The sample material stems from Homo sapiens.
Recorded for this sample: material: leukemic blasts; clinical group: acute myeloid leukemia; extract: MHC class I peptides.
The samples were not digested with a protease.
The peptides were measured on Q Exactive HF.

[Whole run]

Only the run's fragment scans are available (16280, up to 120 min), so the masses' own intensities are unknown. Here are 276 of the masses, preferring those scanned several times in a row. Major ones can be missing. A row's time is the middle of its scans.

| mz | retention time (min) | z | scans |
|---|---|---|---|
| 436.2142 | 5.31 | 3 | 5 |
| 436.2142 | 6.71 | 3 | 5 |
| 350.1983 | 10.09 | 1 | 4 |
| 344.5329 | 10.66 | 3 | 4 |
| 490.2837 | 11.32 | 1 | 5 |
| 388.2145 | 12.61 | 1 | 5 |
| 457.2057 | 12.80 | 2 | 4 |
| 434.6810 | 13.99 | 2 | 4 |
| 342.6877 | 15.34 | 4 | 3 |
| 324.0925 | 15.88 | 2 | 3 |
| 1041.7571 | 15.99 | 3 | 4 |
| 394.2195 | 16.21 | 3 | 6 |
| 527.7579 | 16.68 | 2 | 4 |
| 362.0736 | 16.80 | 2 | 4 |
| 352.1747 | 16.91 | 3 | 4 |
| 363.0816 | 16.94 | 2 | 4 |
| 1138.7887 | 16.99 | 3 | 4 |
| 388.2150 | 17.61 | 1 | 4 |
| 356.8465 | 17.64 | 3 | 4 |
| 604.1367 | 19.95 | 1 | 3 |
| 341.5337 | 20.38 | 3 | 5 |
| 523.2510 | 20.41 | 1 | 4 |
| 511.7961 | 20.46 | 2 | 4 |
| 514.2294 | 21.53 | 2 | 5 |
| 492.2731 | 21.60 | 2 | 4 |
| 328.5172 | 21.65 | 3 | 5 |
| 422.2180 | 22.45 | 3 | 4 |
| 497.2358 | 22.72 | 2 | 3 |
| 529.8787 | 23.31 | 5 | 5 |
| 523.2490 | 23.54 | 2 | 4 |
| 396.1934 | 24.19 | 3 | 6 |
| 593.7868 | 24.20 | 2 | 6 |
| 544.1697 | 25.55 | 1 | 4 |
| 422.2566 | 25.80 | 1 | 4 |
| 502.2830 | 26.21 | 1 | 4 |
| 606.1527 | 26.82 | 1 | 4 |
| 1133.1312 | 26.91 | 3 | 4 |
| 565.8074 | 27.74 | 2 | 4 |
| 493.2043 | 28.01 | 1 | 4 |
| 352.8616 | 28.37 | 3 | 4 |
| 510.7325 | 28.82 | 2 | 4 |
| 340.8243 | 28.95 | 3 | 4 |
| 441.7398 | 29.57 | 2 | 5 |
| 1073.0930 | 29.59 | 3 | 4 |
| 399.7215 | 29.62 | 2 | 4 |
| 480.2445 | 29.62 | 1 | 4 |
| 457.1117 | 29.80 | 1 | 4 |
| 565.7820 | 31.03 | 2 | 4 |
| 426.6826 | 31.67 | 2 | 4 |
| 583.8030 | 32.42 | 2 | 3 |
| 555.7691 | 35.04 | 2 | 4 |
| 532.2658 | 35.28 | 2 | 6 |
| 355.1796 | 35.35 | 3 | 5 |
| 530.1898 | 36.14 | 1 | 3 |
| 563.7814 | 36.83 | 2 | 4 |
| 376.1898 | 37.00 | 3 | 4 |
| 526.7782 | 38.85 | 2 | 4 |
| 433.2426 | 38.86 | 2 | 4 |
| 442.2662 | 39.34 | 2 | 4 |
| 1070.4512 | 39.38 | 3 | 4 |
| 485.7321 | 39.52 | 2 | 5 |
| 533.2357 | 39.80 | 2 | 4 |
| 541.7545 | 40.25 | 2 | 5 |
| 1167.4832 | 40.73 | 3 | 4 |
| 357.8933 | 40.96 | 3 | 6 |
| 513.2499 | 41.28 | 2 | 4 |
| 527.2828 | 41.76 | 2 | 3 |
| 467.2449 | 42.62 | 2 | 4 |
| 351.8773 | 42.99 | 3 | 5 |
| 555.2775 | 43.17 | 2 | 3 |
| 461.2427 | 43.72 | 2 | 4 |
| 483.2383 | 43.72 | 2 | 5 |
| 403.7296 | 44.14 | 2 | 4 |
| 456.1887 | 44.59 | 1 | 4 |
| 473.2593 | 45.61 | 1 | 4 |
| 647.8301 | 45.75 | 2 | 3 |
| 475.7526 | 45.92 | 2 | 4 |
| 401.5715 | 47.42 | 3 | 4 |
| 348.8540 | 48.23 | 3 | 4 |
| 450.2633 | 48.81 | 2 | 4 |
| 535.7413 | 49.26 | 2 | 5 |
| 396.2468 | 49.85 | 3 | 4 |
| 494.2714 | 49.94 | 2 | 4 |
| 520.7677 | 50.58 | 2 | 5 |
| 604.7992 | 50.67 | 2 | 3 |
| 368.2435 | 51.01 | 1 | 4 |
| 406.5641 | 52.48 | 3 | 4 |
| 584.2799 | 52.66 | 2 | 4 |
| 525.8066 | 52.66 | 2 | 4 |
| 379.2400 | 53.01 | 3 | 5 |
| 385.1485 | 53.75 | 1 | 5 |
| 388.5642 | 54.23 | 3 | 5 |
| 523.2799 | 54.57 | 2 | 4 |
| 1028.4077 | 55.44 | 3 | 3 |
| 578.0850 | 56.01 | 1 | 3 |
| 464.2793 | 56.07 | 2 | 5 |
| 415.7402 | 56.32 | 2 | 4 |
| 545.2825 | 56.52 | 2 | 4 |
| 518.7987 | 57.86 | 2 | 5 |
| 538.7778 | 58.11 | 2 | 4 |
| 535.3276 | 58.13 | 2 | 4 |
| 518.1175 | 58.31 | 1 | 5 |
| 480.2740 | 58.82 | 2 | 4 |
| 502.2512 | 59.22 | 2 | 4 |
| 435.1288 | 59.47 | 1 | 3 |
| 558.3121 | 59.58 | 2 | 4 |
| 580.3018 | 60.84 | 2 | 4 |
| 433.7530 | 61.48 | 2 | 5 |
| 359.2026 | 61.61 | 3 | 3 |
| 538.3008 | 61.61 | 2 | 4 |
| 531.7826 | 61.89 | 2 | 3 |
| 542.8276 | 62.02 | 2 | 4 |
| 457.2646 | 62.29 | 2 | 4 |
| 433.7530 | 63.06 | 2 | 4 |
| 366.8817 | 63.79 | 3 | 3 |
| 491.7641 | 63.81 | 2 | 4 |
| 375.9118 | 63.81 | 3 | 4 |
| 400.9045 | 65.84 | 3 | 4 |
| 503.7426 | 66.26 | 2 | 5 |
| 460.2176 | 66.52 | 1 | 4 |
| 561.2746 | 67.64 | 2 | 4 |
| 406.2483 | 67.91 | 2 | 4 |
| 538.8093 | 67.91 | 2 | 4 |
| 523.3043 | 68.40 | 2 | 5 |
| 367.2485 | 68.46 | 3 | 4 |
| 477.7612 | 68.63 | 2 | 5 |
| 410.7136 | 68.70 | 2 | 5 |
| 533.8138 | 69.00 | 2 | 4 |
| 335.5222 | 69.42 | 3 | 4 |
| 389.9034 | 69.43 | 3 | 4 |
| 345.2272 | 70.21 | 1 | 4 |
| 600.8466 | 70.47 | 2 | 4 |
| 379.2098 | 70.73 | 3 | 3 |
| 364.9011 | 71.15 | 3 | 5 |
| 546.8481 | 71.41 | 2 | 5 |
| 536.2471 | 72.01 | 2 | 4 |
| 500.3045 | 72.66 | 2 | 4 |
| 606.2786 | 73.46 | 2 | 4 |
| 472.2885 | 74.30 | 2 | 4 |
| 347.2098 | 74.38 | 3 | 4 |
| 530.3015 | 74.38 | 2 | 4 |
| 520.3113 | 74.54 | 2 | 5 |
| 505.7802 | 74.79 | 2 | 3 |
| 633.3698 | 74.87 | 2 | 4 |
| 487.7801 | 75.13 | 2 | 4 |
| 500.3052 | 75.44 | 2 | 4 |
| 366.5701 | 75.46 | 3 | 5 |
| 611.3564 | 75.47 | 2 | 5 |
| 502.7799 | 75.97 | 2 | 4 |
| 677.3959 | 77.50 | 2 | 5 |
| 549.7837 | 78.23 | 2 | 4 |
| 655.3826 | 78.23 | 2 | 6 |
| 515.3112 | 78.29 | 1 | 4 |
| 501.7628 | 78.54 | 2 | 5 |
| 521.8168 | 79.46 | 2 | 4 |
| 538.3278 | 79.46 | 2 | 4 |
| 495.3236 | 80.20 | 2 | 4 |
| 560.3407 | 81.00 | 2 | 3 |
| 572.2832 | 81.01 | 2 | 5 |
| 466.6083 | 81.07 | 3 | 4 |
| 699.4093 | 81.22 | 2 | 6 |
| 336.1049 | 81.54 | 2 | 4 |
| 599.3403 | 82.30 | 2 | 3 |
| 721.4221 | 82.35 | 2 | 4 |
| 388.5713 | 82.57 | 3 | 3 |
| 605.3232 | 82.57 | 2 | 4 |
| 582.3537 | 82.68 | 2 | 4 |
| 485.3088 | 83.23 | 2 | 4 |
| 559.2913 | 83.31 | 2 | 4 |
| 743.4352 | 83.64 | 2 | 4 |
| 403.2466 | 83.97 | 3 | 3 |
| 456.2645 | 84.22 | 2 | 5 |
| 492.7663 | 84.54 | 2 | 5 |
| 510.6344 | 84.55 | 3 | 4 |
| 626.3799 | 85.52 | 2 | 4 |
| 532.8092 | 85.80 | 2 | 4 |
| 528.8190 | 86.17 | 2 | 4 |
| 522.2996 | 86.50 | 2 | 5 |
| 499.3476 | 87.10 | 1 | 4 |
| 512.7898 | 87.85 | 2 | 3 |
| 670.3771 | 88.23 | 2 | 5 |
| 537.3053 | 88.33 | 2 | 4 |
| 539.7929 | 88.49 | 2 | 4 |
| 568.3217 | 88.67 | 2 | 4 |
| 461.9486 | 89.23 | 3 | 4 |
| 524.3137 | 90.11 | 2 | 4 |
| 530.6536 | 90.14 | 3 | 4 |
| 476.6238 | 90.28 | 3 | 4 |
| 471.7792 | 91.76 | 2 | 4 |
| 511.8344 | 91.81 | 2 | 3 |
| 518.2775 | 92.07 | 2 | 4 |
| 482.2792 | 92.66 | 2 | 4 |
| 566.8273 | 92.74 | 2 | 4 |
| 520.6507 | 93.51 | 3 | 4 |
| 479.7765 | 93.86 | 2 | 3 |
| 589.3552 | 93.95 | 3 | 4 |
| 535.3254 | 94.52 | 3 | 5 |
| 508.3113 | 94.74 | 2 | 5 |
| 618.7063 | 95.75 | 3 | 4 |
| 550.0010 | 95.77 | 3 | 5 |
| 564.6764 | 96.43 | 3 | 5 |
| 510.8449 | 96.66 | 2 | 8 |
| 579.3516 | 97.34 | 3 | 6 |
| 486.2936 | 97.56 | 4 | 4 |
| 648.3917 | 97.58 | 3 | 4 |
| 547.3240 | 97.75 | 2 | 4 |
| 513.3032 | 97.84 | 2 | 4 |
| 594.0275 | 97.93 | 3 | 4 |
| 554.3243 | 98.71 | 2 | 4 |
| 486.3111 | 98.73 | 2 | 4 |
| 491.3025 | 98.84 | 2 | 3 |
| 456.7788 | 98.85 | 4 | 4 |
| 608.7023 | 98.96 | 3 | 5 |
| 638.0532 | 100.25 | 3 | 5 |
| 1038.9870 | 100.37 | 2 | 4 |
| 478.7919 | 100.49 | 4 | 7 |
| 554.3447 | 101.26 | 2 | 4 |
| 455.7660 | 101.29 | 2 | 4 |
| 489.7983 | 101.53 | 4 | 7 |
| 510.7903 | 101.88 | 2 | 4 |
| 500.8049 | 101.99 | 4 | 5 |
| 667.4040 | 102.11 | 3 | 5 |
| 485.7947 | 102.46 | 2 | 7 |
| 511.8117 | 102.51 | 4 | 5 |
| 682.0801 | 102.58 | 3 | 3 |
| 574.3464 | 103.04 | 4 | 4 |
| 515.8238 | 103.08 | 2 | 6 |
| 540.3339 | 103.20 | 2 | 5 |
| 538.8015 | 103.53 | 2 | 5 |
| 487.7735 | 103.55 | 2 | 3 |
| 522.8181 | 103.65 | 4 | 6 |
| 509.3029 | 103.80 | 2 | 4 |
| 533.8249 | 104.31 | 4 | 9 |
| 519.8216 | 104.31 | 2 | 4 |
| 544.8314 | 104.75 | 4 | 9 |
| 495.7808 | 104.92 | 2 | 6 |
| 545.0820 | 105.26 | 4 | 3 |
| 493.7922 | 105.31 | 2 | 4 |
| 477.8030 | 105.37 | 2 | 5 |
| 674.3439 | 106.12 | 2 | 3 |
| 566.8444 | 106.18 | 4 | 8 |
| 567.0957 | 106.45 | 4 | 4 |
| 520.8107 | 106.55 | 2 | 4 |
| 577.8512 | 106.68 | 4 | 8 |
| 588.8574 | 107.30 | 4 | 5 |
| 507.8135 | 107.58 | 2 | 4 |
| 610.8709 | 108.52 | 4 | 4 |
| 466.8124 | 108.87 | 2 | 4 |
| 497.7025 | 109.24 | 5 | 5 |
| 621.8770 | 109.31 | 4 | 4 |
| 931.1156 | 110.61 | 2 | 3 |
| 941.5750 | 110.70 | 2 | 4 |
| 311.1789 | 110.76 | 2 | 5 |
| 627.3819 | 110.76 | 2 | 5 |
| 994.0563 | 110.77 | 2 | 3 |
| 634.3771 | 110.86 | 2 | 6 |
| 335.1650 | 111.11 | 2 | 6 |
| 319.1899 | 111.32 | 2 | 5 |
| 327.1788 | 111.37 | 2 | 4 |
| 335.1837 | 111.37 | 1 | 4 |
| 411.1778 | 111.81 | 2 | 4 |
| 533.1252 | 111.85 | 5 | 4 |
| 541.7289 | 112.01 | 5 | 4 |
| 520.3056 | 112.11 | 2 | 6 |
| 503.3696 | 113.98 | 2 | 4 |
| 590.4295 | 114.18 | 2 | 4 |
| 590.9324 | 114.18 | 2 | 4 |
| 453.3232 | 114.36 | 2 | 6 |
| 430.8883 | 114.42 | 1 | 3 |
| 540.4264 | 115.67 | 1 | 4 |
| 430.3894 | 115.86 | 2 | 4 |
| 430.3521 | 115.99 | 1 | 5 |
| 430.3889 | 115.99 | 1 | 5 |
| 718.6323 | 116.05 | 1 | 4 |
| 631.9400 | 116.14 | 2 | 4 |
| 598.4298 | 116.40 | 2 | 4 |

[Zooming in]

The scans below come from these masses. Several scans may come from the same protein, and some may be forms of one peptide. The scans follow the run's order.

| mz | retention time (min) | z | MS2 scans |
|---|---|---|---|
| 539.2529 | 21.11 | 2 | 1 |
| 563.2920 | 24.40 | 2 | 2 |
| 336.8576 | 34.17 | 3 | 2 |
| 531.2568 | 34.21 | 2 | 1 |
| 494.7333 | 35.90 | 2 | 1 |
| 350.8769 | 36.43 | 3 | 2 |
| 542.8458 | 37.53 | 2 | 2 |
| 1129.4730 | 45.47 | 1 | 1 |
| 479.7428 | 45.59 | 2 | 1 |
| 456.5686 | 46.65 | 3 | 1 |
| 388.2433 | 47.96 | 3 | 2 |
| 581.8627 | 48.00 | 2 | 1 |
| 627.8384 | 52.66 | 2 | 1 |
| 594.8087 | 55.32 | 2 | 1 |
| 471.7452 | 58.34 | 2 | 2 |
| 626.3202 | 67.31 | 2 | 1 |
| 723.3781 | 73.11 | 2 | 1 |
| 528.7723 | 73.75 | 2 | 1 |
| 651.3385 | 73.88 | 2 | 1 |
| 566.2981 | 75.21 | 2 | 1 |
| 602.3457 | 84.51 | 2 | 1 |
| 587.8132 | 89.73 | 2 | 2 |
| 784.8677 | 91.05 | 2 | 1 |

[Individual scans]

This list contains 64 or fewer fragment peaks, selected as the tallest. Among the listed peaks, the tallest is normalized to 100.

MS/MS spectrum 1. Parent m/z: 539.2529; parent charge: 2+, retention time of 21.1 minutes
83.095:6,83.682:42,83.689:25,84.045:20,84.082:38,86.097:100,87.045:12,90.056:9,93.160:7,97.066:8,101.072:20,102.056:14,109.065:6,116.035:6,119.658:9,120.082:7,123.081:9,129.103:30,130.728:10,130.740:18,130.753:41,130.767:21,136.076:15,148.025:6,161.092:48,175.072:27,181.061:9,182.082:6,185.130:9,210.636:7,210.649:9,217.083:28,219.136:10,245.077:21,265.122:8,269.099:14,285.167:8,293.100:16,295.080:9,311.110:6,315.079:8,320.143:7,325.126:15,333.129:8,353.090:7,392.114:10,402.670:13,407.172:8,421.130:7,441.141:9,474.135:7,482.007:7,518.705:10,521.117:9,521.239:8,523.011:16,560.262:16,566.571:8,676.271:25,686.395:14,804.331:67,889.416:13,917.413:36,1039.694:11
Best match: DEM(ox)QRQLAA
How sure: 99%
Next best: none
Identified fragments: y1 at 90.056; y2 at 161.092; y6 at 686.395; b2 at 245.077; b3 at 392.114; b5 at 676.271; b6 at 804.331; b6^2 at 402.670; b7 at 917.413; a2 at 217.083; a7 at 889.416; M(ox)QRQ internal at 560.262; imm(E-H2O) at 84.045; imm(L/I) at 86.097; imm(Q) at 101.072; imm(E) at 102.056

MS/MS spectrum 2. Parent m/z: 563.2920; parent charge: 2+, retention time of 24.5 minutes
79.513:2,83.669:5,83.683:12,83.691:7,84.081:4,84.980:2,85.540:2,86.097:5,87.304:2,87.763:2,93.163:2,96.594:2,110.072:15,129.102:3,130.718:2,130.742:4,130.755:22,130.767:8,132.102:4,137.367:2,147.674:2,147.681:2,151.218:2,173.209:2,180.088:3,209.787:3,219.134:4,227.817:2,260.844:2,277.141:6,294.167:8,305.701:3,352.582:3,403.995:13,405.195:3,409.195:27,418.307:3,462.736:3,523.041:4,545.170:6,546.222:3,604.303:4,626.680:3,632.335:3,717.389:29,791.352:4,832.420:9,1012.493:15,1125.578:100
Best match: HRDQRDVSL
How sure: 95%
Next best: none
Identified fragments: y1 at 132.102; y2 at 219.134; y6 at 717.389; y7 at 832.420; b2 at 294.167; b3 at 409.195; b2-NH3 at 277.141; b6-NH3 at 791.352; prec at 1125.578; imm(L/I) at 86.097; imm(H) at 110.072

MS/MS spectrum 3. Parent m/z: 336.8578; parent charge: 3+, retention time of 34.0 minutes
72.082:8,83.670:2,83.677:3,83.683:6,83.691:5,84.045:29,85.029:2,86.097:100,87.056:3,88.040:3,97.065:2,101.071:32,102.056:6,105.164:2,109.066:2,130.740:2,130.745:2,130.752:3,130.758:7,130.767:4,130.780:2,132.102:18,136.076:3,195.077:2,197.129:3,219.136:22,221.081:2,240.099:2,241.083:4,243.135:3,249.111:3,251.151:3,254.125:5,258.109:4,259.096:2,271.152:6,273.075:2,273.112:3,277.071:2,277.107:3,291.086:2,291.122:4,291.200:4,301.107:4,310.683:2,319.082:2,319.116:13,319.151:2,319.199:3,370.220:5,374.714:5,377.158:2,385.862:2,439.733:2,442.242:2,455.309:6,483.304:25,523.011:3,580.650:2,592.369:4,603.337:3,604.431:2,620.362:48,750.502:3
Best match: NRVLHQEL
How sure: 99%
Next best: none
Identified fragments: y1 at 132.102; b2 at 271.152; b3 at 370.220; b4 at 483.304; b5 at 620.362; b5^2 at 310.683; b6^2 at 374.714; y2-H2O at 243.135; b2-NH3 at 254.125; b5-NH3 at 603.337; a1 at 87.056; a4 at 455.309; a5 at 592.369; QE-H2O internal at 240.099; LH internal at 251.151; QE internal at 258.109; imm(V) at 72.082; imm(E-H2O) at 84.045; imm(L/I) at 86.097; imm(Q) at 101.071; imm(E) at 102.056

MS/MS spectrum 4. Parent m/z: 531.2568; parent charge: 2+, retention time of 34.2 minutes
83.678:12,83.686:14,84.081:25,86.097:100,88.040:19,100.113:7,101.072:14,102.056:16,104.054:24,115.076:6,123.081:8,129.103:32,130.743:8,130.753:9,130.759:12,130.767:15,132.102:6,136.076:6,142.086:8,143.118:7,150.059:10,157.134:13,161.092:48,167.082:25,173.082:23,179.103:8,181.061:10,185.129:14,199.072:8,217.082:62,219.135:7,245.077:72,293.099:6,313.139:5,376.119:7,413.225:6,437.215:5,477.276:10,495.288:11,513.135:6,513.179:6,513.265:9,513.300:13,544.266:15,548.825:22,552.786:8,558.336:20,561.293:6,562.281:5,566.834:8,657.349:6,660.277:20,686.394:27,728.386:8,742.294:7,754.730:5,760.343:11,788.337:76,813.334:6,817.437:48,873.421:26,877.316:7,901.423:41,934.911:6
Compared with scan 1, this peptide measures about 15.99 Da lighter. The peaks in common include that scan's b2, y2 and y6. Moved by the same mass: scan 1's b3 to 376.119, b5 to 660.277, b6 to 788.337, b7 to 901.423.
Best match: DEMQRQLAA
How sure: 99%
Next best: none
Identified fragments: y2 at 161.092; y5 at 558.336; y6 at 686.394; y7 at 817.437; b2 at 245.077; b3 at 376.119; b5 at 660.277; b6 at 788.337; b7 at 901.423; a1 at 88.040; a2 at 217.082; a6 at 760.343; a7 at 873.421; LA-CO internal at 157.134; LA internal at 185.129; QRQ internal at 413.225; MQRQ internal at 544.266; imm(L/I) at 86.097; imm(Q) at 101.072; imm(E) at 102.056; imm(M) at 104.054

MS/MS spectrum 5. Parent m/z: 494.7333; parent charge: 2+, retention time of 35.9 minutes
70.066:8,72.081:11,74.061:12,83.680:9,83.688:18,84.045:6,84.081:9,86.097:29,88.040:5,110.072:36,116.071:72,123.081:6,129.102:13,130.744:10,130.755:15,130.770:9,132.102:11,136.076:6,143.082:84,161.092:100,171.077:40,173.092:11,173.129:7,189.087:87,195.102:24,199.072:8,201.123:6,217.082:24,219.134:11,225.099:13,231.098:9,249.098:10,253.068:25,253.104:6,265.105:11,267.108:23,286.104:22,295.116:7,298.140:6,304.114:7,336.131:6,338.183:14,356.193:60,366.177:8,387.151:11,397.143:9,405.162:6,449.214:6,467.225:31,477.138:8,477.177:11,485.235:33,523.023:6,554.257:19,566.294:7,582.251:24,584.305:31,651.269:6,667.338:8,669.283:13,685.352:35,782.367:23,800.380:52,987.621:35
Best match: STDTVEHSL
How sure: 99%
Next best: none
Identified fragments: y1 at 132.102; y2 at 219.134; y3 at 356.193; y4 at 485.235; y5 at 584.305; y6 at 685.352; y7 at 800.380; b2 at 189.087; b3 at 304.114; b4 at 405.162; y2-H2O at 201.123; y3-H2O at 338.183; y4-H2O at 467.225; y5-H2O at 566.294; y6-H2O at 667.338; y7-H2O at 782.367; b2-H2O at 171.077; b3-H2O at 286.104; b4-H2O at 387.151; a2 at 161.092; TD-H2O internal at 199.072; TD internal at 217.082; HS internal at 225.099; EH-H2O internal at 249.098; EH internal at 267.108; VEH internal at 366.177; imm(V) at 72.081; imm(T) at 74.061; imm(E-H2O) at 84.045; imm(L/I) at 86.097; imm(D) at 88.040; imm(H) at 110.072

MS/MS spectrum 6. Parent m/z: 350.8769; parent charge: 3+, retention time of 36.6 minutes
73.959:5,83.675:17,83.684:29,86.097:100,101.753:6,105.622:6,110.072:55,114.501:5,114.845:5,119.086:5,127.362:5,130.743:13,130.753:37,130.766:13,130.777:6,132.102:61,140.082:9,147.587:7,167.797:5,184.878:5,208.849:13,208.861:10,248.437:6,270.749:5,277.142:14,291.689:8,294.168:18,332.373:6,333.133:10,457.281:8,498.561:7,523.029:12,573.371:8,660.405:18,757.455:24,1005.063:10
Best match: HRPSVRSVL
How sure: 99%
Next best: none
Identified fragments: y1 at 132.102; y5 at 573.371; y6 at 660.405; y7 at 757.455; y8^2 at 457.281; b2 at 294.168; b2^2 at 147.587; b2-NH3 at 277.142; imm(L/I) at 86.097; imm(H) at 110.072

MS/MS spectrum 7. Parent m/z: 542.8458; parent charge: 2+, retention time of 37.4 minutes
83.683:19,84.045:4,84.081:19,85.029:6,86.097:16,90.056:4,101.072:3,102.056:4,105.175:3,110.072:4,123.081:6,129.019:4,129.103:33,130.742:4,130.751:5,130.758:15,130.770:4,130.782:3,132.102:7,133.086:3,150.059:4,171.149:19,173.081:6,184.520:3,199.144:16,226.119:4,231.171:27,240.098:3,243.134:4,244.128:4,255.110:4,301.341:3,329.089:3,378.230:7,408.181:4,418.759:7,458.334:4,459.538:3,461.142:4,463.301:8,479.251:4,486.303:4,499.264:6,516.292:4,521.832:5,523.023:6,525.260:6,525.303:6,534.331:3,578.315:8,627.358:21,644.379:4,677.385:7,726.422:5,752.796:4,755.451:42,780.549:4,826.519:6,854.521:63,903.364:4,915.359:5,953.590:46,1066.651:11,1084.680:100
Best match: DRLNKKVVL
How sure: 99%
Next best: none
Identified fragments: y1 at 132.102; y2 at 231.171; y4 at 458.334; b4 at 499.264; b5 at 627.358; b6 at 755.451; b6^2 at 378.230; b7 at 854.521; b8 at 953.590; b2-NH3 at 255.110; b7-H2O^2 at 418.759; prec-NH3^2 at 534.331; prec at 1084.680; imm(K-NH3) at 84.081; imm(L/I) at 86.097

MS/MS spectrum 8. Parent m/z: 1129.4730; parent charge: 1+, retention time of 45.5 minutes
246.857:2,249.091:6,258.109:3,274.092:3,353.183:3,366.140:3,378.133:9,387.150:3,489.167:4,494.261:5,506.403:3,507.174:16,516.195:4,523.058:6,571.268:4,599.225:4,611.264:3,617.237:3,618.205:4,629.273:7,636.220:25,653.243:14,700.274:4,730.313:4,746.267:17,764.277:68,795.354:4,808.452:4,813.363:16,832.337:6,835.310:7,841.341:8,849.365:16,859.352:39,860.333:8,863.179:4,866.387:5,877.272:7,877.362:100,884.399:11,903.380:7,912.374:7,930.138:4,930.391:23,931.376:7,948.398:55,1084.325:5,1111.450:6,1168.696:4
Best match: M(ox)TEEEQIAY
How sure: 99%
Next best: none
Identified fragments: y4 at 494.261; b2 at 249.091; b3 at 378.133; b4 at 507.174; b5 at 636.220; b6 at 764.277; b7 at 877.362; b8 at 948.398; b4-H2O at 489.167; b5-H2O at 618.205; b6-CH4SO at 700.274; b6-H2O at 746.267; b7-CH4SO at 813.363; b7-H2O at 859.352; b7-NH3 at 860.333; b8-CH4SO at 884.399; b8-H2O at 930.391; b8-NH3 at 931.376; a7 at 849.365; EQ internal at 258.109; EEQ internal at 387.150; EEEQ internal at 516.195

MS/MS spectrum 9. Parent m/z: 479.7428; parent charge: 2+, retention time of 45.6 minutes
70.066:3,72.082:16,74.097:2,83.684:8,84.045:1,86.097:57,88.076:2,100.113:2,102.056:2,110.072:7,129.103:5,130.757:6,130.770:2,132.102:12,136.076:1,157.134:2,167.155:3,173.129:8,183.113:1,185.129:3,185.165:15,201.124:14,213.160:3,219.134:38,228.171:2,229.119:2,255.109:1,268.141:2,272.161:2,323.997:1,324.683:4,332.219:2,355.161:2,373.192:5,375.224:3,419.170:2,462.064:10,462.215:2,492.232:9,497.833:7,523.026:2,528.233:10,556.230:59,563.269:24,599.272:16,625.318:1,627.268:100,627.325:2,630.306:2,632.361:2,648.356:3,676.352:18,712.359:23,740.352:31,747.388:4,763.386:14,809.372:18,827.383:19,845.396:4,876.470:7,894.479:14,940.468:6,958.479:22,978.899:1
Best match: DRM(ox)HALSL
How sure: 99%
Next best: none
Identified fragments: y1 at 132.102; y2 at 219.134; y3 at 332.219; b3 at 419.170; b4 at 556.230; b5 at 627.268; b6 at 740.352; b7 at 827.383; y2-H2O at 201.124; b2-NH3 at 255.109; b4-CH4SO at 492.232; b5-CH4SO at 563.269; b6-CH4SO at 676.352; b7-CH4SO at 763.386; b7-H2O at 809.372; a4 at 528.233; a5 at 599.272; a6 at 712.359; prec at 958.479; AL-CO internal at 157.134; AL internal at 185.129; ALS internal at 272.161; imm(L/I) at 86.097; imm(H) at 110.072

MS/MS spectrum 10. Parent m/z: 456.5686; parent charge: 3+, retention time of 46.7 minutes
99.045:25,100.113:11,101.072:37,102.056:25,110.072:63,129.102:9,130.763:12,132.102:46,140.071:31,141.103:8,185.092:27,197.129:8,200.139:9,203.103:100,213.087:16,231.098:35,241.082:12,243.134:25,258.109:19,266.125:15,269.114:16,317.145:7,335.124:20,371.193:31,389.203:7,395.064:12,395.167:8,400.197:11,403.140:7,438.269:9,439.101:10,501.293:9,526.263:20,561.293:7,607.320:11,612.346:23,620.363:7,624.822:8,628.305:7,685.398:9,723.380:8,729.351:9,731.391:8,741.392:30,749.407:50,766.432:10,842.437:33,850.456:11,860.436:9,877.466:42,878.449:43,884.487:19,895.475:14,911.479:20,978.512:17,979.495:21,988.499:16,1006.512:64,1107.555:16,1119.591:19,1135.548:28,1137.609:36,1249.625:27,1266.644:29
Compared with scan 3, this peptide measures about 359.13 Da heavier. Recurring here: that scan's y1. Moved by the same mass: that scan's b3 to 729.351 (b6 here), b4 to 842.437 (b7 here), b5 to 979.495 (b8 here).
Best match: TEENRVLHQEL
How sure: 99%
Next best: none
Identified fragments: y1 at 132.102; y3 at 389.203; y4 at 526.263; y9 at 1137.609; y10 at 1266.644; b2 at 231.098; b6 at 729.351; b7 at 842.437; b8 at 979.495; b9 at 1107.555; y2-H2O at 243.134; y3-H2O at 371.193; y9-H2O at 1119.591; y10-NH3 at 1249.625; y10-H2O^2 at 624.822; b2-H2O at 213.087; a2 at 203.103; QE internal at 258.109; HQ internal at 266.125; HQE internal at 395.167; ENR internal at 400.197; imm(Q) at 101.072; imm(E) at 102.056; imm(H) at 110.072

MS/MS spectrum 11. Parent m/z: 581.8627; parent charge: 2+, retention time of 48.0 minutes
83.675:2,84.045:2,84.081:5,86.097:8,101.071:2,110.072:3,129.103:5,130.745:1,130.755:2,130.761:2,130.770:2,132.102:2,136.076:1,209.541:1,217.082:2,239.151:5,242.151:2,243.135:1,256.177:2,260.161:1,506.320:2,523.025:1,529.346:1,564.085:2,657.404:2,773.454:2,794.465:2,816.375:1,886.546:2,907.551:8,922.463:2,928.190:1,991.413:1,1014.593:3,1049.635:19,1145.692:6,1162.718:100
Best match: VRLHQRLQL
How sure: 99%
Next best: none
Identified fragments: y1 at 132.102; y2 at 260.161; y4 at 529.346; y5 at 657.404; y6 at 794.465; y7 at 907.551; b2 at 256.177; b4 at 506.320; y2-H2O at 242.151; y2-NH3 at 243.135; b2-NH3 at 239.151; b6-NH3 at 773.454; b7-NH3 at 886.546; b8-NH3 at 1014.593; prec at 1162.718; imm(Q-NH3) at 84.045; imm(L/I) at 86.097; imm(Q) at 101.071; imm(H) at 110.072

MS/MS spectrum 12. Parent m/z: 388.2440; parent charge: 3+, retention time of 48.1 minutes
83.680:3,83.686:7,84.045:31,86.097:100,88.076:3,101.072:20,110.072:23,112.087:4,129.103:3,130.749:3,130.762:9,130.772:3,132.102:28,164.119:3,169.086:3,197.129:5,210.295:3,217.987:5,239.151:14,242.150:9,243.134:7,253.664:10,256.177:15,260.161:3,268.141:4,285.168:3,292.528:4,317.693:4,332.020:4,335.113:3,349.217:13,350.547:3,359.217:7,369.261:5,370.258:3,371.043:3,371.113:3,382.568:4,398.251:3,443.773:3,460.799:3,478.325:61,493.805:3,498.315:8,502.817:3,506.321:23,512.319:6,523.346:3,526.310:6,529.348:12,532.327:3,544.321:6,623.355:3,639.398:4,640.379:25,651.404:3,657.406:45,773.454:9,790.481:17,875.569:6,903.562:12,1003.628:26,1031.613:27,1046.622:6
The same neutral mass as scan 11, at another charge and at about the same time. The peaks in common include that scan's b2, b4, y1, y2, y4 and y5.
Best match: VRLHQRLQL
How sure: 99%
Next best: none
Identified fragments: y1 at 132.102; y2 at 260.161; y4 at 529.348; y5 at 657.406; y8^2 at 532.327; b2 at 256.177; b3 at 369.261; b4 at 506.321; b4^2 at 253.664; b5^2 at 317.693; b6 at 790.481; b7 at 903.562; y2-H2O at 242.150; y2-NH3 at 243.134; y4-NH3 at 512.319; y5-NH3 at 640.379; y8-NH3 at 1046.622; b2-NH3 at 239.151; b6-NH3 at 773.454; b7-NH3^2 at 443.773; a4 at 478.325; a7 at 875.569; prec-NH3^3 at 382.568; QR internal at 285.168; QRL internal at 398.251; QRLQ internal at 526.310; imm(Q-NH3) at 84.045; imm(L/I) at 86.097; imm(Q) at 101.072; imm(H) at 110.072; imm(R-NH3) at 112.087

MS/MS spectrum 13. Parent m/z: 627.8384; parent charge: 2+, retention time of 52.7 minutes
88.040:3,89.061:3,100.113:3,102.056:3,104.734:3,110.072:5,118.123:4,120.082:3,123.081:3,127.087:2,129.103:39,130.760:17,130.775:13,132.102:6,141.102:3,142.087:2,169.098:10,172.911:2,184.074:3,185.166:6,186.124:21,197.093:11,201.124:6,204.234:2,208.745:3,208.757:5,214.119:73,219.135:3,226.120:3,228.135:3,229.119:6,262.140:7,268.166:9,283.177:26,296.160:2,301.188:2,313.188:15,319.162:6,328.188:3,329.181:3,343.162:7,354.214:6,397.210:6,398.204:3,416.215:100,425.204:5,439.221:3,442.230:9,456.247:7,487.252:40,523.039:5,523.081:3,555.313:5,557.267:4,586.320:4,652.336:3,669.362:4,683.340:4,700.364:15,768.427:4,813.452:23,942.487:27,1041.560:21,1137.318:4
Best match: VNVEINVAPGKD
How sure: 99%
Next best: none
Identified fragments: y2 at 262.140; y3 at 319.162; y4 at 416.215; y5 at 487.252; y6 at 586.320; y7 at 700.364; y8 at 813.452; y9 at 942.487; y10 at 1041.560; b2 at 214.119; b3 at 313.188; b4 at 442.230; b5 at 555.313; b6 at 669.362; b7 at 768.427; y4-H2O at 398.204; y7-NH3 at 683.340; b2-NH3 at 197.093; b3-NH3 at 296.160; b4-NH3 at 425.204; b6-NH3 at 652.336; a2 at 186.124; AP-CO internal at 141.102; AP internal at 169.098; VE-CO internal at 201.124; APG internal at 226.120; IN internal at 228.135; VE internal at 229.119; VAP internal at 268.166; PGK internal at 283.177; NVE internal at 343.162; APGK internal at 354.214; NVEI internal at 456.247; imm(D) at 88.040; imm(E) at 102.056

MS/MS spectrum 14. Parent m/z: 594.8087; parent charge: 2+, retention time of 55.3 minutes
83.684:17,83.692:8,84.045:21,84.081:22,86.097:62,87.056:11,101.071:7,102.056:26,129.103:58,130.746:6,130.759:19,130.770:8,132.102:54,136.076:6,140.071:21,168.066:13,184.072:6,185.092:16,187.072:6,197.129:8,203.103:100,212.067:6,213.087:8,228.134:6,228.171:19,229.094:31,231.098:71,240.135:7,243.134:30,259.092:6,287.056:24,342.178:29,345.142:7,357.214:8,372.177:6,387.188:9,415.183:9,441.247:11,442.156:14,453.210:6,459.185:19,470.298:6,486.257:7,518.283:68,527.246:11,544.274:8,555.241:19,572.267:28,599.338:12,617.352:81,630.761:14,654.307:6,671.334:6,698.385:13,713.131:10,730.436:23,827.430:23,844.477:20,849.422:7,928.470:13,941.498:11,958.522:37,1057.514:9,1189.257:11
Best match: TENNIVKEEL
How sure: 99%
Next best: none
Identified fragments: y1 at 132.102; y4 at 518.283; y5 at 617.352; y6 at 730.436; y7 at 844.477; y8 at 958.522; b2 at 231.098; b3 at 345.142; b4 at 459.185; b5 at 572.267; b6 at 671.334; b8 at 928.470; b9 at 1057.514; y2-H2O at 243.134; y3-H2O at 372.177; y5-H2O at 599.338; y8-NH3 at 941.498; b2-H2O at 213.087; b4-NH3 at 442.156; b5-NH3 at 555.241; b6-NH3 at 654.307; a2 at 203.103; a5 at 544.274; NI internal at 228.134; VK internal at 228.171; NN internal at 229.094; EE internal at 259.092; NNI internal at 342.178; VKE internal at 357.214; KEE internal at 387.188; NNIV internal at 441.247; IVKE internal at 470.298; VKEE internal at 486.257; imm(E-H2O) at 84.045; imm(K-NH3) at 84.081; imm(L/I) at 86.097; imm(N) at 87.056; imm(E) at 102.056

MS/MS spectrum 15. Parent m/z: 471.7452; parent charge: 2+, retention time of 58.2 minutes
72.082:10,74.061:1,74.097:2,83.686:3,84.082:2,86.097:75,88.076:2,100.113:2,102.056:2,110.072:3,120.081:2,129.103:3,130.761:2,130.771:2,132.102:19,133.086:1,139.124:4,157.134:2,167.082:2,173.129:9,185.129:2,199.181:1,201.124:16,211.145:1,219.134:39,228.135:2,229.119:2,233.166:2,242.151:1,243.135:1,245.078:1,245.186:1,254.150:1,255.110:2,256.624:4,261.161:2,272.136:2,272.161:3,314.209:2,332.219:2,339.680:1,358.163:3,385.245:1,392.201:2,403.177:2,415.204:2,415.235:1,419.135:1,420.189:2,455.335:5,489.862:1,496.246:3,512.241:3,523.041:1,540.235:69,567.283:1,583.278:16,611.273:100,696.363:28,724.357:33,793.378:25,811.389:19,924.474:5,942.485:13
Relative to scan 9, the neutral mass is about 16.00 Da lighter. The peaks in common include scan 9's y1, y2 and y3. Shifted by that mass: scan 9's b3 to 403.177, b4 to 540.235, b5 to 611.273, b6 to 724.357, b7 to 811.389.
Best match: DRMHALSL
How sure: 99%
Next best: none
Identified fragments: y1 at 132.102; y2 at 219.134; y3 at 332.219; b2 at 272.136; b3 at 403.177; b4 at 540.235; b5 at 611.273; b6 at 724.357; b7 at 811.389; y2-H2O at 201.124; y3-H2O at 314.209; y4-H2O at 385.245; b2-NH3 at 255.110; b7-H2O at 793.378; a4 at 512.241; a5 at 583.278; a6 at 696.363; prec at 942.485; AL-CO internal at 157.134; AL internal at 185.129; ALS-H2O internal at 254.150; ALS internal at 272.161; RMHA internal at 496.246; imm(L/I) at 86.097; imm(H) at 110.072

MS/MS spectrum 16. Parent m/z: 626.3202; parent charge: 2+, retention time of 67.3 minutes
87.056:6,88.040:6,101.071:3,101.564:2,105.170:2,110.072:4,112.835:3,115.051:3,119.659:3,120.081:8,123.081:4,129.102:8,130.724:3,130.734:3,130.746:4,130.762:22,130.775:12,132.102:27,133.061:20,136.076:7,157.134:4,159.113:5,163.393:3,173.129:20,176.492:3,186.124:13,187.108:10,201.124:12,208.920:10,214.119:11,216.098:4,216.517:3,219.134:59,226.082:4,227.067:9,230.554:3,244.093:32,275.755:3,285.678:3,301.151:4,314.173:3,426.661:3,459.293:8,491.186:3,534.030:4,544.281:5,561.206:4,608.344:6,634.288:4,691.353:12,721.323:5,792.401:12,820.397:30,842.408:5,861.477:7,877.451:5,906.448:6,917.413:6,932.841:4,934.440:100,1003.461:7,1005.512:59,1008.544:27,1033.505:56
Best match: DQFSRSVNVSL
How sure: 99%
Next best: none
Identified fragments: y1 at 132.102; y2 at 219.134; y8 at 861.477; y9 at 1008.544; b2 at 244.093; b5 at 634.288; b6 at 721.323; b7 at 820.397; b8 at 934.440; b9 at 1033.505; y2-H2O at 201.124; b2-H2O at 226.082; b2-NH3 at 227.067; b8-NH3 at 917.413; a1 at 88.040; a2 at 216.098; a7 at 792.401; a8 at 906.448; a9 at 1005.512; SV-CO internal at 159.113; VN-CO internal at 186.124; SV internal at 187.108; VN internal at 214.119; SVN internal at 301.151; imm(N) at 87.056; imm(Q) at 101.071; imm(F) at 120.081

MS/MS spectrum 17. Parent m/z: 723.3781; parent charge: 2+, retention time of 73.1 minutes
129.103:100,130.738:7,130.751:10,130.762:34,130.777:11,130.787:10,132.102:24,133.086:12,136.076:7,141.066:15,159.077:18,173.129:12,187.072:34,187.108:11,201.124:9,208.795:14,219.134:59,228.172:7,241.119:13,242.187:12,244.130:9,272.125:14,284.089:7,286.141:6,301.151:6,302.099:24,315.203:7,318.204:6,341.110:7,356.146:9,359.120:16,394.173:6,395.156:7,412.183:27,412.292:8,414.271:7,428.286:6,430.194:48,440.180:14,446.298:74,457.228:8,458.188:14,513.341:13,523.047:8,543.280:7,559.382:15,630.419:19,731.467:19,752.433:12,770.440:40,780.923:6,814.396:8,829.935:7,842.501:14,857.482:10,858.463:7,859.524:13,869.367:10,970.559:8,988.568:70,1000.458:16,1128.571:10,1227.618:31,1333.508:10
Best match: GEDGVEQTAIKVSL
How sure: 99%
Next best: none
Identified fragments: y1 at 132.102; y2 at 219.134; y3 at 318.204; y4 at 446.298; y5 at 559.382; y6 at 630.419; y7 at 731.467; y8 at 859.524; y9 at 988.568; b2 at 187.072; b3 at 302.099; b4 at 359.120; b5 at 458.188; b10 at 1000.458; b12 at 1227.618; y2-H2O at 201.124; y4-H2O at 428.286; y8-NH3 at 842.501; y9-H2O at 970.559; b3-H2O at 284.089; b4-H2O at 341.110; b5-H2O at 440.180; b9-H2O at 869.367; a2 at 159.077; a5 at 430.194; VS internal at 187.108; KV internal at 228.172; IK internal at 242.187; DGV internal at 272.125; GVE internal at 286.141; QTA internal at 301.151; KVS internal at 315.203; AIKV internal at 412.292; TAIK internal at 414.271

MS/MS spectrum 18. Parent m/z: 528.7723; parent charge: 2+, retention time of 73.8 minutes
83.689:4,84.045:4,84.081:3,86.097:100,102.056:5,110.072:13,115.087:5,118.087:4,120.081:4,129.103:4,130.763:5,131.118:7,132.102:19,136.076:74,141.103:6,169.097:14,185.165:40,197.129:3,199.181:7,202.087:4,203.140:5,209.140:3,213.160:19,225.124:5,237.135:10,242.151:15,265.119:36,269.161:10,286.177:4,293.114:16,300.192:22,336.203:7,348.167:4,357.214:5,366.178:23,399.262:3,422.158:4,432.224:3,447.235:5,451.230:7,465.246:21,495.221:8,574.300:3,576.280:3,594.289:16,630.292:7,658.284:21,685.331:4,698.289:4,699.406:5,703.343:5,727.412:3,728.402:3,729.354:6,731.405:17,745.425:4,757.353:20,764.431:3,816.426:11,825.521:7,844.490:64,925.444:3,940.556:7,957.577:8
Best match: YEEVHVPAL
How sure: 99%
Next best: none
Identified fragments: y1 at 132.102; y2 at 203.140; y3 at 300.192; y4 at 399.262; y7 at 764.431; b2 at 293.114; b3 at 422.158; b5 at 658.284; b6 at 757.353; b8 at 925.444; a2 at 265.119; a5 at 630.292; a6 at 729.354; PA-CO internal at 141.103; PA internal at 169.097; VP internal at 197.129; VH-CO internal at 209.140; VH internal at 237.135; VHV internal at 336.203; EVH-H2O internal at 348.167; EVH internal at 366.178; EVHV internal at 465.246; EEVH internal at 495.221; imm(E-H2O) at 84.045; imm(L/I) at 86.097; imm(E) at 102.056; imm(H) at 110.072; imm(Y) at 136.076

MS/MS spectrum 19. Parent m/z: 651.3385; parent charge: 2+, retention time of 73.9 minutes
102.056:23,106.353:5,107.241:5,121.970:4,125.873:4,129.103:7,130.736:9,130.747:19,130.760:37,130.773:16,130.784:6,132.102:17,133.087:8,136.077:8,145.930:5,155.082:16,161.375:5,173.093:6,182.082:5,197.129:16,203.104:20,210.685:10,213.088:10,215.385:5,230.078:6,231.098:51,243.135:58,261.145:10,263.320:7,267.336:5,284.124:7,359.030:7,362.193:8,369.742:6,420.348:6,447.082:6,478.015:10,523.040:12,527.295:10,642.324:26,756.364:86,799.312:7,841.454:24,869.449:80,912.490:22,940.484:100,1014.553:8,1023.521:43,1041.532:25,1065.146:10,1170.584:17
Best match: REQIDNLATEL
How sure: 99%
Next best: none
Identified fragments: y1 at 132.102; y2 at 261.145; y3 at 362.193; b4 at 527.295; b5 at 642.324; b6 at 756.364; b7 at 869.449; b8 at 940.484; b9 at 1041.532; b10 at 1170.584; y2-H2O at 243.135; b9-H2O at 1023.521; a7 at 841.454; a8 at 912.490; AT-H2O internal at 155.082; AT internal at 173.093; TE-CO internal at 203.104; TE-H2O internal at 213.088; DN internal at 230.078; TE internal at 231.098; imm(E) at 102.056

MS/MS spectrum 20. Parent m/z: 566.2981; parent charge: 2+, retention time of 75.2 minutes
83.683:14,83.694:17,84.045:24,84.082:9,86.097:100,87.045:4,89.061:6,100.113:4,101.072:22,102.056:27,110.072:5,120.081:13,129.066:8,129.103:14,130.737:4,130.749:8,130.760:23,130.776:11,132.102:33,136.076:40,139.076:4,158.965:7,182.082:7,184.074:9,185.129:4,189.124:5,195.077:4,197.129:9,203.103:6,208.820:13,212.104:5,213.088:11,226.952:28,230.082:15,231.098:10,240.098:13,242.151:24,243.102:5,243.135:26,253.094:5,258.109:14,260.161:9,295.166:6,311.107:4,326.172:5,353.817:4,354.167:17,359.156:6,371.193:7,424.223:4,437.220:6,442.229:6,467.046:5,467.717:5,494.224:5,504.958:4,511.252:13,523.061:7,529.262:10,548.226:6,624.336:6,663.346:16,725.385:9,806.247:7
Best match: QEIASITEQL
How sure: 99%
Next best: none
Identified fragments: y1 at 132.102; y2 at 260.161; b2 at 258.109; b3 at 371.193; b4 at 442.229; b5 at 529.262; y2-H2O at 242.151; y2-NH3 at 243.135; b2-H2O at 240.098; b3-NH3 at 354.167; b4-H2O at 424.223; b5-H2O at 511.252; b6-H2O at 624.336; b7-H2O at 725.385; a1 at 101.072; TEQ internal at 359.156; imm(E-H2O) at 84.045; imm(L/I) at 86.097; imm(E) at 102.056

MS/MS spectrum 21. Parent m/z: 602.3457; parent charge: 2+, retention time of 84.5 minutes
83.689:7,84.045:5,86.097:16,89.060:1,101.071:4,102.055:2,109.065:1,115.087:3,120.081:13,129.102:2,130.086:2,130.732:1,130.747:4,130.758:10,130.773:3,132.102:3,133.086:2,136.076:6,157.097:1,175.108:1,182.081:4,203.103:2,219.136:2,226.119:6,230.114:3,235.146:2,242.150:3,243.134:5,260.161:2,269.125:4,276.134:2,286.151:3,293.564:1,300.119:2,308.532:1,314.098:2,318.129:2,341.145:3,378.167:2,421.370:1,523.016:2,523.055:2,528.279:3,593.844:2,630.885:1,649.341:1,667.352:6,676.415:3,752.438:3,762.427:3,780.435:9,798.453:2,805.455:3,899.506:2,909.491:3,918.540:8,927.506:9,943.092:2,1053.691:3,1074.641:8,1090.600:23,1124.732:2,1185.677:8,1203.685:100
Best match: ERLERIFQL
How sure: 99%
Next best: none
Identified fragments: y1 at 132.102; y2 at 260.161; y5 at 676.415; y6 at 805.455; y7 at 918.540; y8 at 1074.641; b2 at 286.151; b4 at 528.279; y2-H2O at 242.150; y2-NH3 at 243.134; b2-NH3 at 269.125; b5-NH3 at 667.352; b6-NH3 at 780.435; b7-NH3 at 927.506; a1 at 102.055; prec at 1203.685; imm(E-H2O) at 84.045; imm(L/I) at 86.097; imm(Q) at 101.071; imm(F) at 120.081

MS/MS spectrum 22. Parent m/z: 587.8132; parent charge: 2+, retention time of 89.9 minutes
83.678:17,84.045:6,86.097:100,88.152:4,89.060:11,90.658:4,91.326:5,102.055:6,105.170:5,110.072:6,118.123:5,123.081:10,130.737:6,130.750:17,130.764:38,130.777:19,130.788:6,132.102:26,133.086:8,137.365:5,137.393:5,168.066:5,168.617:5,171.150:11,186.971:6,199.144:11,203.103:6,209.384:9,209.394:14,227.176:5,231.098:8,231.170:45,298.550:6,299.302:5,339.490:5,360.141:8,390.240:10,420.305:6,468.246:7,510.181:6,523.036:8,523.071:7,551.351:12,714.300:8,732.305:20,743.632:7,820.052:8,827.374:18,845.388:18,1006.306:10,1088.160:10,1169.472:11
Best match: TEESVEGIVVL
How sure: 99%
Next best: none
Identified fragments: y1 at 132.102; y2 at 231.170; b2 at 231.098; b3 at 360.141; b7 at 732.305; b8 at 845.388; b7-H2O at 714.300; b8-H2O at 827.374; a2 at 203.103; VV-CO internal at 171.150; VV internal at 199.144; imm(E-H2O) at 84.045; imm(L/I) at 86.097; imm(E) at 102.055

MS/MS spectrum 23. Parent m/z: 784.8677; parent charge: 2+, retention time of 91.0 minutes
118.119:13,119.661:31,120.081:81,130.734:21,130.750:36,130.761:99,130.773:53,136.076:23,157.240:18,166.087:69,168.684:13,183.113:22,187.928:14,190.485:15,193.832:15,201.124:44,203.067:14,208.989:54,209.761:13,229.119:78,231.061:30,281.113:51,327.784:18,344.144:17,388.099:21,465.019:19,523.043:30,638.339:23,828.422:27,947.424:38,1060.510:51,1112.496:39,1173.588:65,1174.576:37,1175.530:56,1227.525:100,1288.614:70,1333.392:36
Best match: LDIDNTRMTLDDF
How sure: 99%
Next best: none
Identified fragments: y1 at 166.087; y2 at 281.113; y9 at 1112.496; y10 at 1227.525; b2 at 229.119; b7 at 828.422; b9 at 1060.510; b10 at 1173.588; b11 at 1288.614; a2 at 201.124; DD-CO internal at 203.067; DD internal at 231.061; DID internal at 344.144; imm(F) at 120.081

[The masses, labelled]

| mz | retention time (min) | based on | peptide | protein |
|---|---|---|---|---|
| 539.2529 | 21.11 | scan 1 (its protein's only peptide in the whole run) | DEM(ox)QRQLAA | BICD1 (or a close relative) (rests on one peptide) |
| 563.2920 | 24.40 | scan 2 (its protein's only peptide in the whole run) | HRDQRDVSL | DIP2B (rests on one peptide) |
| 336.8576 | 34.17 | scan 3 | NRVLHQEL | AMOTL1 |
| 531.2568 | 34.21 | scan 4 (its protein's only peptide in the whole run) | DEMQRQLAA | BICD1 (or a close relative) (rests on one peptide) |
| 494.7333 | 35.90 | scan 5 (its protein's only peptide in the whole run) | STDTVEHSL | CASP2 (rests on one peptide) |
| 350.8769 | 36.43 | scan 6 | HRPSVRSVL | ZMIZ1 (or a close relative) |
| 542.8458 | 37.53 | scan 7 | DRLNKKVVL | SNRNP200 |
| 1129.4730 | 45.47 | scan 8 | M(ox)TEEEQIAY | PSMD4 |
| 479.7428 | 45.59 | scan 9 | DRM(ox)HALSL | NUP155 |
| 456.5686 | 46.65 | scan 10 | TEENRVLHQEL | AMOTL1 |
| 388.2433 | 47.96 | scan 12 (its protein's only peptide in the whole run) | VRLHQRLQL | KALRN (or a close relative) (rests on one peptide) |
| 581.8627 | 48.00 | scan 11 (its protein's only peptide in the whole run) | VRLHQRLQL | KALRN (or a close relative) (rests on one peptide) |
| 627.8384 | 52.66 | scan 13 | VNVEINVAPGKD | KRT9 (or a close relative), a contaminant |
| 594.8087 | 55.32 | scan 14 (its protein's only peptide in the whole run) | TENNIVKEEL | PFDN6 (rests on one peptide) |
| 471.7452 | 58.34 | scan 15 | DRMHALSL | NUP155 |
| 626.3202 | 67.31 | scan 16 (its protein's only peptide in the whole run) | DQFSRSVNVSL | PALM2AKAP2 (rests on one peptide) |
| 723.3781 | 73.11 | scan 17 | GEDGVEQTAIKVSL | ZMIZ1 (or a close relative) |
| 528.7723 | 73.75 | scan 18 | YEEVHVPAL | SNRNP200 |
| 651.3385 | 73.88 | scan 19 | REQIDNLATEL | SNAPIN |
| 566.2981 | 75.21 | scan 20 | QEIASITEQL | RIF1 |
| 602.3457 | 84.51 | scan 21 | ERLERIFQL | SRCAP |
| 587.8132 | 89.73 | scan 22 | TEESVEGIVVL | RIF1 |
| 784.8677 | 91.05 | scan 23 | LDIDNTRMTLDDF | KRT9 (or a close relative), a contaminant |

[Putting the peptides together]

- Scans 3 and 10: 2 peptides of Angiomotin-like protein 1 (AMOTL1, Q8IY63). These scans cover residues 449-459 of its 956 residues.
- Scans 6 and 17: 2 peptides of Zinc finger MIZ domain-containing protein 1 (ZMIZ1, Q9ULJ6). These scans cover residues 683-691 and 727-740 of its 1067 residues. Each could also come from a close relative.
- Scans 7 and 18: 2 peptides of U5 small nuclear ribonucleoprotein 200 kDa helicase (SNRNP200, O75643). These scans cover residues 442-450 and 1399-1407 of its 2136 residues.
- Scans 13 and 23: 2 peptides of Keratin, type I cytoskeletal 9 (KRT9, P35527), a common contaminant. These scans cover residues 227-239 and 307-318 of its 623 residues.
- Scans 20 and 22: 2 peptides of Telomere-associated protein RIF1 (RIF1, Q5UIP0). These scans cover residues 219-228 and 1314-1324 of its 2472 residues.